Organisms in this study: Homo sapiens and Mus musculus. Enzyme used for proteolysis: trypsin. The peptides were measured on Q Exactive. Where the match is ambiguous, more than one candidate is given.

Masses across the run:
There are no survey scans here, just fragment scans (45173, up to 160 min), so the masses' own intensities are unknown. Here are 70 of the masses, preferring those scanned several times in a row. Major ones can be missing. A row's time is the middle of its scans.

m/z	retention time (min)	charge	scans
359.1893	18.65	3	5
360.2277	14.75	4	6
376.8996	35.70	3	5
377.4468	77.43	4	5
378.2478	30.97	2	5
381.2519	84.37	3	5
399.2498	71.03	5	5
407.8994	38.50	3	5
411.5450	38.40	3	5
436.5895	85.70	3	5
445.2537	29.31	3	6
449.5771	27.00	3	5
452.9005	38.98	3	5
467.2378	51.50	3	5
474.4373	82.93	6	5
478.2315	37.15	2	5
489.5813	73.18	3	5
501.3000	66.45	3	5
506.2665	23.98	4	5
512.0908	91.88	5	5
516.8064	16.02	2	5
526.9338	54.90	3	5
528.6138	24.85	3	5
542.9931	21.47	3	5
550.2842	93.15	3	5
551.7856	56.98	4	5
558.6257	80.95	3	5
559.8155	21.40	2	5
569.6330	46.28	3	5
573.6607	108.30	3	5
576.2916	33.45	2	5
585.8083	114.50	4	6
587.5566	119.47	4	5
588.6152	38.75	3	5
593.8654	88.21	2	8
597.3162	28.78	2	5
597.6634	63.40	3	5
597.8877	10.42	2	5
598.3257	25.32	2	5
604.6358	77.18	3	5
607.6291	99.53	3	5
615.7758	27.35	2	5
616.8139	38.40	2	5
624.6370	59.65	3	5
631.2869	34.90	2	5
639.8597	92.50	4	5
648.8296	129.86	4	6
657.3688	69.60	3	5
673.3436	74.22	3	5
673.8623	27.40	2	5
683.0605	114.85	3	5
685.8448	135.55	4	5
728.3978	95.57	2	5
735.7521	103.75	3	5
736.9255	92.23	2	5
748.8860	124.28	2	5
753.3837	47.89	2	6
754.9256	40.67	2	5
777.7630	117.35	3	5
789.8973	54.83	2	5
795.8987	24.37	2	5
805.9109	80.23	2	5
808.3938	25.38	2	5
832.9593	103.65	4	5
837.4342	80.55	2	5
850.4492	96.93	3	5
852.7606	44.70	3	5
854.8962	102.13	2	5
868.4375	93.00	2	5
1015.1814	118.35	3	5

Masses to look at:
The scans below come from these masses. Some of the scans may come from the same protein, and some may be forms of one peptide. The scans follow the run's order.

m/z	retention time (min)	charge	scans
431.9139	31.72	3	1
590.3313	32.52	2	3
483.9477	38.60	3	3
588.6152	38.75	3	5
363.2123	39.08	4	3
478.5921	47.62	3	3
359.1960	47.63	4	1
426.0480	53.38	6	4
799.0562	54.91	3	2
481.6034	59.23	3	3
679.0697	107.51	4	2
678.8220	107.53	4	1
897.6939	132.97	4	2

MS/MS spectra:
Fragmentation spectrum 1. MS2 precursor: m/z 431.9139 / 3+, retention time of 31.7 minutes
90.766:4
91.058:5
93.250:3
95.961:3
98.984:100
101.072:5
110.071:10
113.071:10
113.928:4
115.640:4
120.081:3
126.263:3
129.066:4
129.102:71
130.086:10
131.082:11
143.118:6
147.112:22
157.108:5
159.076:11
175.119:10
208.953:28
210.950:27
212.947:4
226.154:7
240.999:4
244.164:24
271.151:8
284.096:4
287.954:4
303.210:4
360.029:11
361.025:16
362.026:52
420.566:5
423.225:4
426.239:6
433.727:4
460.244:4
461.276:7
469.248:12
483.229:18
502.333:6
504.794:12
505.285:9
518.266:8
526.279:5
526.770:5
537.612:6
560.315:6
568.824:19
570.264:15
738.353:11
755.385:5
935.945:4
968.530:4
Ions assigned: y1-18 (129.102), y1-17 (130.086), y1 (147.112), y2-18 (226.154), y2 (244.164), b2 (271.151), precursor-17^3 (426.239), b8^2 (433.727), b9-18^2 (460.244), b9^2 (469.248), b4 (483.229), y11-18^2 (560.315), b5 (570.264), b7 (738.353)
Proposed sequence: RNPDSPAKAIPK
Est. probability: 0.99
From: Small ribosomal subunit protein uS15m (MRPS15, P82914)

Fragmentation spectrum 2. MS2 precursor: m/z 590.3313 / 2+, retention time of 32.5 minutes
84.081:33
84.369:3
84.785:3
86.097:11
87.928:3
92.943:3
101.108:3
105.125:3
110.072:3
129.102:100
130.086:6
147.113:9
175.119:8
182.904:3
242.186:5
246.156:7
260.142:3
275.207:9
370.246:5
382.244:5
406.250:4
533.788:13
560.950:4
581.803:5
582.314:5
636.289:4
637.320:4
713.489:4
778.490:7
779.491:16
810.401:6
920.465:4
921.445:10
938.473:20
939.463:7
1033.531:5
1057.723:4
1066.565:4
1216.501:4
Ions assigned: immonium K-17 (84.081), immonium L/I (86.097), immonium K (101.108), y1-18 (129.102), y1-17 (130.086), y1 (147.113), b2 (242.186), y2 (275.207), b3 (370.246), y3 (406.250), y8^2 (533.788), y7-18 (920.465), y7-17 (921.445), y7 (938.473), b8 (1033.531), y8 (1066.565)
Proposed sequence: IKQEQFMKK
Est. probability: 0.99
From: Small ribosomal subunit protein uS15m (MRPS15, P82914)

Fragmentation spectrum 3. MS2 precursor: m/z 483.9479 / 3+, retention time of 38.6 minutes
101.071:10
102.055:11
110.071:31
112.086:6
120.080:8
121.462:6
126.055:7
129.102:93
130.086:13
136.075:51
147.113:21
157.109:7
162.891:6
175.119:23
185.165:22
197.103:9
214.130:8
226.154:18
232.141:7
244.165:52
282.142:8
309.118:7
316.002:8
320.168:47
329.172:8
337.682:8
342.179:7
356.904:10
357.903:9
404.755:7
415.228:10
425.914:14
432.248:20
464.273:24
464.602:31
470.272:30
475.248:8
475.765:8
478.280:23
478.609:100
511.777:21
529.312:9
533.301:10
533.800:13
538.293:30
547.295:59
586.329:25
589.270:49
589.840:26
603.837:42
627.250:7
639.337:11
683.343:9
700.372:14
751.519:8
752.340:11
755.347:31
Against scan 1, this peptide measures about 156.10 Da heavier. Shared peaks include that scan's y1 and y2. Moved by the same mass, divided by the ion's charge: scan 1's b4 to 639.337 (b5 here), b8^2 to 511.777 (b9^2 here), b9^2 to 547.295 (b10^2 here).
Ions assigned: immonium R-17 (112.086), y1-18 (129.102), y1-17 (130.086), y1 (147.113), b2^2 (157.109), b3^2 (214.130), y2-18 (226.154), y2 (244.165), b5^2 (320.168), b9^2 (511.777), b10-18^2 (538.293), b10^2 (547.295), b11^2 (603.837), b5 (639.337)
Proposed sequence: RRNPDSPAKAIPK
Est. probability: 0.99
From: Small ribosomal subunit protein uS15m (MRPS15, P82914)
Likely co-fragmented peptide: GRPYDYNGPREK (3+), giving y4 (529.312), y5 (586.329), b5 (589.270), y6 (700.372)

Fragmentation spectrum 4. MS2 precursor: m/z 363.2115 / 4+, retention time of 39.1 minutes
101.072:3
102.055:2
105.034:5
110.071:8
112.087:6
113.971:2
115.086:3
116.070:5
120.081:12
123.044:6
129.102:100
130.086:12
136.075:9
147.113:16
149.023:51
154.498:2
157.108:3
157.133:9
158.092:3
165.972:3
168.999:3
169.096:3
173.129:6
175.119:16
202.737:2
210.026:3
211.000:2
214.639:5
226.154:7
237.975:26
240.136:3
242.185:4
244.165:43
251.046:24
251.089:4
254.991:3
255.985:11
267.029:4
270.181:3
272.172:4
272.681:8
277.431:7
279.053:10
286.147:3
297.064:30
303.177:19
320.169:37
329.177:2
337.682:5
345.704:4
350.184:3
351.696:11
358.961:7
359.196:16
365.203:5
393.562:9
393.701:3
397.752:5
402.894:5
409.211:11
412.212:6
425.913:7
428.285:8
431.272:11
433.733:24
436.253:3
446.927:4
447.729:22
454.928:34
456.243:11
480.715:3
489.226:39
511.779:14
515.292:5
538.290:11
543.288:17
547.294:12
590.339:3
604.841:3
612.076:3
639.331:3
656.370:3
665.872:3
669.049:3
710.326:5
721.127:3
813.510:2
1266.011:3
The same neutral mass as scan 3, at another charge and at about the same time. Recurring here: scan 3's b2^2, b5, b5^2, b9^2, b10^2, y1 and y2.
Ions assigned: immonium R-17 (112.087), y1-18 (129.102), y1-17 (130.086), y1 (147.113), b2^2 (157.108), y2-18 (226.154), y2 (244.165), y5-17^2 (270.181), b5^2 (320.169), b10^3 (365.203), b11^3 (402.894), b7^2 (412.212), y4 (428.285), b8^2 (447.729), b9^2 (511.779), b10-18^2 (538.290), b10^2 (547.294), b5 (639.331)
Proposed sequence: RRNPDSPAKAIPK
Est. probability: 0.99
From: Small ribosomal subunit protein uS15m (MRPS15, P82914)

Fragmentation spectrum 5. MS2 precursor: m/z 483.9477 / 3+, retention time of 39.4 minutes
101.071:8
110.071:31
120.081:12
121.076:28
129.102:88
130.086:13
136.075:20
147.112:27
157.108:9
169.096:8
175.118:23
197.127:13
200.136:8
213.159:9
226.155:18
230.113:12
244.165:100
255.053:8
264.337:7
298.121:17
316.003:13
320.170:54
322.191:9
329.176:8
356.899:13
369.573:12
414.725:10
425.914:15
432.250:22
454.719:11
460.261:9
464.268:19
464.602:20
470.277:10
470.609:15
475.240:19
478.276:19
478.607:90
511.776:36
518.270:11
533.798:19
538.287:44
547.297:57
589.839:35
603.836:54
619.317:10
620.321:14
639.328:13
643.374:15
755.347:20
The same precursor as scan 3. Recurring here: scan 3's b2^2, b5, b5^2, b9^2, b10^2, b11^2, y1 and y2.
Ions assigned: y1-18 (129.102), y1-17 (130.086), y1 (147.112), b2^2 (157.108), y2-18 (226.155), y2 (244.165), b5^2 (320.170), precursor-17^3 (478.276), b9^2 (511.776), b10-18^2 (538.287), b10^2 (547.297), b11^2 (603.836), b5 (639.328)
Proposed sequence: RRNPDSPAKAIPK
Est. probability: 0.99
From: Small ribosomal subunit protein uS15m (MRPS15, P82914)

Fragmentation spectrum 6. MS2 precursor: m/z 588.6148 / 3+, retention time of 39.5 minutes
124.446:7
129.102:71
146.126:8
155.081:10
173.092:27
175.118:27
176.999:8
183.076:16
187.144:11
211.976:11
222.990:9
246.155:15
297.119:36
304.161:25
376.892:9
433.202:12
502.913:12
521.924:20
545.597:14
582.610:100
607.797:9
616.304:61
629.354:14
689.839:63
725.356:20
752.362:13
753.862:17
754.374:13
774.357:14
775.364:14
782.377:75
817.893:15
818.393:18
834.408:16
Ions assigned: a2 (173.092), y1 (175.118), b2-18 (183.076), b4-18 (297.119), y2 (304.161), y3 (433.202), y13^3 (502.913), y14^3 (521.924), y15^3 (545.597), precursor-18^3 (582.610), y10-17^2 (607.797), y10^2 (616.304), y11^2 (689.839), y12^2 (725.356), y13^2 (753.862), y14^2 (782.377), y15^2 (817.893), y15^2 iso1 (818.393)
Proposed sequence: EAGGAFGKREQAEEER
Est. probability: 0.99
From: ATPase inhibitor, mitochondrial (ATP5IF1, Q9UII2)

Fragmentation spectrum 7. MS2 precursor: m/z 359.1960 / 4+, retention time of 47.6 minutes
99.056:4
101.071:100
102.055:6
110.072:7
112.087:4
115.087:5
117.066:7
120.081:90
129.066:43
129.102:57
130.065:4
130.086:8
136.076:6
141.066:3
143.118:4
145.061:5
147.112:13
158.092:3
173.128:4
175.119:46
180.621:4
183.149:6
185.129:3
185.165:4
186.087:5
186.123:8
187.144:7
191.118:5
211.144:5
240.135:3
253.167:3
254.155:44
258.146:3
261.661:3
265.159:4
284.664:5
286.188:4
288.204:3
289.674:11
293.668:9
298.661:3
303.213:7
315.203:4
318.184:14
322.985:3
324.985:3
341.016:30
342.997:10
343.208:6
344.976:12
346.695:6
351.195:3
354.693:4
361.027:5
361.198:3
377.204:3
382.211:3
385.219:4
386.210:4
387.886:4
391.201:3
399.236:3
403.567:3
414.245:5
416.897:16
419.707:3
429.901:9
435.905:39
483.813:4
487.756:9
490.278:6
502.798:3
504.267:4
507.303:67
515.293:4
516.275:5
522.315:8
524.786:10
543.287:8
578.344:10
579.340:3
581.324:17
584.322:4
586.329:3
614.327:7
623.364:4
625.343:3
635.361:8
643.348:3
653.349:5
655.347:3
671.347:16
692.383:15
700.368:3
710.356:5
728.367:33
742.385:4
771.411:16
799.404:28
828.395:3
Ions assigned: a2 (101.071), immonium E (102.055), immonium R-17 (112.087), internal GS-28 (117.066), immonium F (120.081), b2 (129.066), internal GS (145.061), a3 (158.092), y1 (175.119), y3^2 (180.621), b3 (186.087), internal GK (186.123), internal GSI-18 (240.135), y4^2 (254.155), internal GSI (258.146), y2-17 (286.188), y5^2 (289.674), y2 (303.213), y6^2 (318.184), y3-17 (343.208), y7^2 (346.695), precursor-18^4 (354.693), y8^2 (382.211), y11^3 (387.886), b9-18^2 (391.201), internal IRE (399.236), internal GSIR (414.245), y12^3 (416.897), b10-18^2 (419.707), y13^3 (435.905), y4-17 (490.278), y4 (507.303), y10-17^2 (516.275), y10^2 (524.786), y5 (578.344), y11^2 (581.324), y6 (635.361), a7 (643.348), y13^2 (653.349), b7 (671.347), y7 (692.383), b8 (742.385), a9 (771.411), b9 (799.404)
Proposed sequence: GAGSIREAGGAFGKR
Est. probability: 0.99
From: ATPase inhibitor, mitochondrial (ATP5IF1, Q9UII2)

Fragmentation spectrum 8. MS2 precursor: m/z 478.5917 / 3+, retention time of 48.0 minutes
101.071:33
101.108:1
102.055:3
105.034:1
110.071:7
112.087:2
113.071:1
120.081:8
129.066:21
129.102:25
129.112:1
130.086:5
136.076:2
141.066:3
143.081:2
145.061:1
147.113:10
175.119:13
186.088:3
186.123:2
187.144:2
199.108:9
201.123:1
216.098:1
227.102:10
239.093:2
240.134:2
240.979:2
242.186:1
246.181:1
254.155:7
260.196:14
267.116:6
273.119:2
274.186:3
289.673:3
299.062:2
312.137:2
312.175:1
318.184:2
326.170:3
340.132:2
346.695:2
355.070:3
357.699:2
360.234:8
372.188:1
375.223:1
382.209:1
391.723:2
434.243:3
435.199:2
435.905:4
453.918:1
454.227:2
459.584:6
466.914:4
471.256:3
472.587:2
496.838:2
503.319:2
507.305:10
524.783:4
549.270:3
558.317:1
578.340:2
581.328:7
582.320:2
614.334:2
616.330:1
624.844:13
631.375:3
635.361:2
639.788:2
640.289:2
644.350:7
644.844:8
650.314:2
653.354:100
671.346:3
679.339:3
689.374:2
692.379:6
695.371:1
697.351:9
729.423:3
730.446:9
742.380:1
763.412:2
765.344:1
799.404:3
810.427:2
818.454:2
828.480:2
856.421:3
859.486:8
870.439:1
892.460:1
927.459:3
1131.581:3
Same neutral mass as scan 7, in a different charge state and at about the same time. The peaks in common include scan 7's y6^2, y7, y7^2, y8^2, y10^2, y11^2, y13^2 and y13^3.
Ions assigned: a2 (101.071), immonium K (101.108), immonium E (102.055), immonium R-17 (112.087), immonium F (120.081), b2 (129.066), immonium R (129.112), internal GS (145.061), y1 (175.119), b3 (186.088), internal GK (186.123), internal SI (201.123), internal AGS (216.098), y4^2 (254.155), b4 (273.119), y5^2 (289.673), y6^2 (318.184), y7^2 (346.695), y3 (360.234), y8^2 (382.209), y13^3 (435.905), y14^3 (459.584), precursor-18^3 (472.587), y4 (507.305), y10^2 (524.783), y5 (578.340), y11^2 (581.328), y12-17^2 (616.330), y12^2 (624.844), y6 (635.361), y13-18^2 (644.350), y13-17^2 (644.844), y13^2 (653.354), b7 (671.346), y7 (692.379), b8 (742.380), y8 (763.412), b9 (799.404), b10 (856.421), y9 (892.460), b11 (927.459)
Proposed sequence: GAGSIREAGGAFGKR
Est. probability: 0.99
From: ATPase inhibitor, mitochondrial (ATP5IF1, Q9UII2)

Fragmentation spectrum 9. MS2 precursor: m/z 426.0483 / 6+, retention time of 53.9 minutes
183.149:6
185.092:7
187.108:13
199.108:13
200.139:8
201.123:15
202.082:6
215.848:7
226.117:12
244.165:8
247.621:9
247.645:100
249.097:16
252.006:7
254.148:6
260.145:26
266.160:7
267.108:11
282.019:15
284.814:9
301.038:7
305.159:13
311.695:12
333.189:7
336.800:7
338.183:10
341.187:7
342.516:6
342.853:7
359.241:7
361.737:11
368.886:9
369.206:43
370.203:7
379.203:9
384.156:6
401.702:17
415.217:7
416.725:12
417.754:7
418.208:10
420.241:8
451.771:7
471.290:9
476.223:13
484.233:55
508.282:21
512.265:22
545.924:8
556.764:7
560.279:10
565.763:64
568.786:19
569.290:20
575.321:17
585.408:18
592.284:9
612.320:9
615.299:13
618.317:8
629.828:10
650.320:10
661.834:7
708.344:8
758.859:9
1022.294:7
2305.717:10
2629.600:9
Ions assigned: b2 (187.108), y3^2 (247.645), y6^3 (284.814), y4^2 (305.159), internal VTH (338.183), y5^2 (369.206), y6-17^2 (418.208), y7^2 (484.233), y8-18^2 (556.764), y8^2 (565.763), y4-17 (592.284), y9^2 (615.299), b13^2 (661.834)
Proposed sequence: VSPTGEKVTHTGQVYDDKDYRR
Est. probability: 0.90
From: NADH dehydrogenase [ubiquinone] iron-sulfur protein 6, mitochondrial (NDUFS6, O75380)

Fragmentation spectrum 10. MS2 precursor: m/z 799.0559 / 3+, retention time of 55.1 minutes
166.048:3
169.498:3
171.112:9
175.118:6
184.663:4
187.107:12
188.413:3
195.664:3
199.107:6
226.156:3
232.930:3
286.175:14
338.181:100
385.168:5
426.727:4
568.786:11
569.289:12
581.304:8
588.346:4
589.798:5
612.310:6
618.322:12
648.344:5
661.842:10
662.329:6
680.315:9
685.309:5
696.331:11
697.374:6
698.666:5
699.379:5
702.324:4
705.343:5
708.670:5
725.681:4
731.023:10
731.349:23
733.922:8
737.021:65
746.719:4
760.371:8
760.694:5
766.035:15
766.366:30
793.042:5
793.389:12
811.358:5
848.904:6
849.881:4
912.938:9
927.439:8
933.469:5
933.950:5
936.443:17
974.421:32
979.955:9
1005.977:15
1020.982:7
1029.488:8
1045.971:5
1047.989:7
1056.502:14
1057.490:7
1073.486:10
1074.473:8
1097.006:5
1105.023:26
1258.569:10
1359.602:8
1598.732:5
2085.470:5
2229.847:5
Ions assigned: internal PT-28 (171.112), y1 (175.118), b2 (187.107), internal PT (199.107), y2 (338.181), internal PTGE (385.168), b11^2 (569.289), y4 (581.304), b13^2 (661.842), y11^2 (680.315), y5 (696.331), y19^3 (737.021), y20^3 (766.035), y20^3 iso1 (766.366), precursor-18^3 (793.042), precursor-17^3 (793.389), y6 (811.358), y14^2 (848.904), y15^2 (912.938), y7 (974.421), y17^2 (1005.977), b19-17^2 (1020.982), b19^2 (1029.488), y18-17^2 (1047.989), y18^2 (1056.502), y8 (1073.486), y19^2 (1105.023), y10 (1258.569), y11 (1359.602)
Proposed sequence: VSPTGEKVTHTGQVYDDKDYR
Est. probability: 0.99
From: NADH dehydrogenase [ubiquinone] iron-sulfur protein 6, mitochondrial (NDUFS6, O75380)

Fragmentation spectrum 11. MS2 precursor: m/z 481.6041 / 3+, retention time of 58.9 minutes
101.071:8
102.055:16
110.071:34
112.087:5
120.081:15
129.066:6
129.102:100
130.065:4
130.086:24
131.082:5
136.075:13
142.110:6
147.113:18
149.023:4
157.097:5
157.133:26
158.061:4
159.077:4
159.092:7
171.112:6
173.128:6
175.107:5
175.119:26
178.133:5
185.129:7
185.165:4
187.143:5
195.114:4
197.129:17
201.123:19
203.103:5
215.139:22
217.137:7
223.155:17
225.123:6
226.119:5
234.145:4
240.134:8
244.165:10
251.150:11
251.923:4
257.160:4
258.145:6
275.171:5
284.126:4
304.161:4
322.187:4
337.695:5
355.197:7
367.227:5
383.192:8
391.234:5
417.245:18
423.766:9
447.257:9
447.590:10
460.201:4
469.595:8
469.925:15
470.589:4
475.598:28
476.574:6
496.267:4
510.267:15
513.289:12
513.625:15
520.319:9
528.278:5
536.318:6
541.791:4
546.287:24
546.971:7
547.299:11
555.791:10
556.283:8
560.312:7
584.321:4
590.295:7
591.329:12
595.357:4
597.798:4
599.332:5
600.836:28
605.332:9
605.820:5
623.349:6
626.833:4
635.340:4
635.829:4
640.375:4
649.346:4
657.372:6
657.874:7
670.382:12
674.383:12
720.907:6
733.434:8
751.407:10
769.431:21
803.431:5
Ions assigned: immonium Q (101.071), a1 (102.055), immonium R-17 (112.087), y1 (175.119), a2 (215.139), b2-18 (225.123), y2 (304.161), y5^2 (337.695), y3 (417.245), precursor-18^3 (475.598), b4-18 (510.267), b4 (528.278), y8^2 (536.318), y4 (546.287), y9^2 (600.836), b5-18 (623.349), y10^2 (657.372), y10^2 iso1 (657.874), y5 (674.383), b6-18 (751.407)
Proposed sequence: EIERLQKEIER
Est. probability: 0.99
From: ATPase inhibitor, mitochondrial (ATP5IF1, Q9UII2)

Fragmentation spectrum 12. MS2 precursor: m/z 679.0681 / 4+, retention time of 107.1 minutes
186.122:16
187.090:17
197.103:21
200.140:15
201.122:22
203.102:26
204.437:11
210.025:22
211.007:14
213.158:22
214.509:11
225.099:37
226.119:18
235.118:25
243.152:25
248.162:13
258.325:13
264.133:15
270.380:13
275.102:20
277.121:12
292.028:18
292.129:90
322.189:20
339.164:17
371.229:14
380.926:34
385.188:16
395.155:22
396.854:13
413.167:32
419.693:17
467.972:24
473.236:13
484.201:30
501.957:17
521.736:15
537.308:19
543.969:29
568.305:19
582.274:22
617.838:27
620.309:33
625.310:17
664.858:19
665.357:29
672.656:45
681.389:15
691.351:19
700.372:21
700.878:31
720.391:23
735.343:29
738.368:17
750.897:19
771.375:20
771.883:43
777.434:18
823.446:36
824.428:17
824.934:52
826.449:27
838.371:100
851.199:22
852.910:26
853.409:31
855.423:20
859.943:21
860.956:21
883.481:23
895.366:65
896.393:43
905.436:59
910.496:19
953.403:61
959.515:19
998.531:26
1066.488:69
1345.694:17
Ions assigned: b3 (322.189), b5 (582.274), y5 (620.309), y6 (735.343), b15^2 (771.883), b16^2 (853.409), y7 (895.366), y19^2 (1066.488)
Proposed sequence: LAHMEPVVAAHVGDN[Deamidated]YLC[Carbamidomethyl]DYQGPR
Est. probability: 0.70
From: Haloacid dehalogenase-like hydrolase domain-containing protein 3 (HDHD3, Q9BSH5), if the peptide is right

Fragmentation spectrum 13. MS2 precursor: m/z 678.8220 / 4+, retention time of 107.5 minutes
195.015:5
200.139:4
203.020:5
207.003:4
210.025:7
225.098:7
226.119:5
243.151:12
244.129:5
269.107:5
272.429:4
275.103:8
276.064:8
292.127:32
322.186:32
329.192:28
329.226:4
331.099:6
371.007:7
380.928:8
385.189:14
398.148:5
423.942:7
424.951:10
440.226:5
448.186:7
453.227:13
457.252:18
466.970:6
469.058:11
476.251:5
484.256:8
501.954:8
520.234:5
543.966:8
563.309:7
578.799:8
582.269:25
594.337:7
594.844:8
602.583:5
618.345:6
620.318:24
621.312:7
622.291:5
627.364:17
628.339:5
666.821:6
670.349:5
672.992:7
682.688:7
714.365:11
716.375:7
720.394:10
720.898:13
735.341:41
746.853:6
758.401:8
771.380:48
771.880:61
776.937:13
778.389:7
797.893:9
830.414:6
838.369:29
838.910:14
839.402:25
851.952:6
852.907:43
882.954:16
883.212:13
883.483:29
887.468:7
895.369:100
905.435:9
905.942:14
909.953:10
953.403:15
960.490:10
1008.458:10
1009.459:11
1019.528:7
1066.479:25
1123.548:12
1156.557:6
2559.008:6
Ions assigned: internal HM (269.107), internal C[Carbamidomethyl]D (276.064), internal YQ (292.127), b3 (322.186), y3 (329.192), internal HME (398.148), y4-17 (440.226), y7^2 (448.186), b4 (453.227), y4 (457.252), b11^2 (578.799), b5 (582.269), y5 (620.318), b12^2 (628.339), b14^2 (714.365), y6 (735.341), b15^2 (771.380), b15^2 iso1 (771.880), b7 (778.389), y14-18^2 (838.369), b16^2 (852.907), y7 (895.369), y8 (1008.458), y8 iso1 (1009.459), b10 (1019.528)
Proposed sequence: LAHMEPVVAAHVGDNYLC[Carbamidomethyl]DYQGPR
Est. probability: 0.99
From: Haloacid dehalogenase-like hydrolase domain-containing protein 3 (HDHD3, Q9BSH5)

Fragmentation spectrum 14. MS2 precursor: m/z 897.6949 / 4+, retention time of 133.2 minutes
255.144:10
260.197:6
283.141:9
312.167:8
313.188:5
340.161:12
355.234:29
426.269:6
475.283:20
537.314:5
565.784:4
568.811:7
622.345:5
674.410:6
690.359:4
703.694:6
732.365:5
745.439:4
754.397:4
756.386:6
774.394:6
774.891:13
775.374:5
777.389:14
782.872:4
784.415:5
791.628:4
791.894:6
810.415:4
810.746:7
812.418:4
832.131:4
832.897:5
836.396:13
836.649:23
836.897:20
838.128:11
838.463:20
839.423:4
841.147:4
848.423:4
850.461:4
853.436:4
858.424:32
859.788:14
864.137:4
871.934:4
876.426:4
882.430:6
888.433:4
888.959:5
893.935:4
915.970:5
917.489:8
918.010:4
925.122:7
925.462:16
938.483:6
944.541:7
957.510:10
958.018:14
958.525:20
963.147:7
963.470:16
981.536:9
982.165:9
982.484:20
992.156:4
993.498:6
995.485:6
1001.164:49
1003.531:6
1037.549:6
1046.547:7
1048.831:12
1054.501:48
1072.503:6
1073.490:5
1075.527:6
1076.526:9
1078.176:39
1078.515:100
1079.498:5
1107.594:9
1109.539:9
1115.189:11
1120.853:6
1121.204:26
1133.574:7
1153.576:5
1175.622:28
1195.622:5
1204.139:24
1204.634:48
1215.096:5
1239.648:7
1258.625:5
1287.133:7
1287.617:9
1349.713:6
Ions assigned: internal LQA (313.188), b3 (355.234), b4 (426.269), y8^2 (475.283), y21^3 (810.415), y21^3 iso1 (810.746), y22^3 (839.423), y23^3 (858.424), y25^3 (925.122), y25^3 iso1 (925.462), y16-17^2 (938.483), y26^3 (963.147), y27^3 (982.165), y28^3 (1001.164), y29^3 (1054.501), y30^3 (1078.176), y30^3 iso1 (1078.515), y31^3 (1120.853), y20^2 (1133.574), y10-18 (1175.622), y21^2 (1215.096), y22^2 (1258.625), y23^2 (1287.133), y11 (1349.713)
Proposed sequence: ILQAC[Carbamidomethyl]GGNSLGSYSASQGVNC[Carbamidomethyl]IREDVAAYITRR as its M+1 isotope
Est. probability: 0.85
From: Alanine aminotransferase 2 (GPT2, Q8TD30)

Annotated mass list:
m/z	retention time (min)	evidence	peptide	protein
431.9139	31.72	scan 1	RNPDSPAKAIPK	MRPS15
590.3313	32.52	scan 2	IKQEQFMKK	MRPS15
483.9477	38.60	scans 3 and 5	RRNPDSPAKAIPK	MRPS15
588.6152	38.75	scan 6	EAGGAFGKREQAEEER	ATP5IF1
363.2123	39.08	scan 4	RRNPDSPAKAIPK	MRPS15
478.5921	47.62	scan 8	GAGSIREAGGAFGKR	ATP5IF1
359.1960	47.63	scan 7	GAGSIREAGGAFGKR	ATP5IF1
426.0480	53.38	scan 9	VSPTGEKVTHTGQVYDDKDYRR	NDUFS6
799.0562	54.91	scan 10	VSPTGEKVTHTGQVYDDKDYR	NDUFS6
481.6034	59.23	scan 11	EIERLQKEIER	ATP5IF1
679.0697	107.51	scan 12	LAHMEPVVAAHVGDN[Deamidated]YLC[Carbamidomethyl]DYQGPR (uncertain)	HDHD3, if the peptide is right
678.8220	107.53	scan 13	LAHMEPVVAAHVGDNYLC[Carbamidomethyl]DYQGPR	HDHD3
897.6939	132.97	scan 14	ILQAC[Carbamidomethyl]GGNSLGSYSASQGVNC[Carbamidomethyl]IREDVAAYITRR as its M+1 isotope	GPT2

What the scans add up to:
- Scans 1, 2, 3, 4 and 5: 3 peptides of Small ribosomal subunit protein uS15m (MRPS15, P82914). These scans cover residues 106-114 and 239-251 of its 257 residues.
- Scans 6, 7, 8 and 11: 3 peptides of ATPase inhibitor, mitochondrial (ATP5IF1, Q9UII2). These scans cover residues 36-57 and 84-94 of its 106 residues.
- Scans 9 and 10: 2 peptides of NADH dehydrogenase [ubiquinone] iron-sulfur protein 6, mitochondrial (NDUFS6, O75380). These scans cover residues 32-53 of its 124 residues.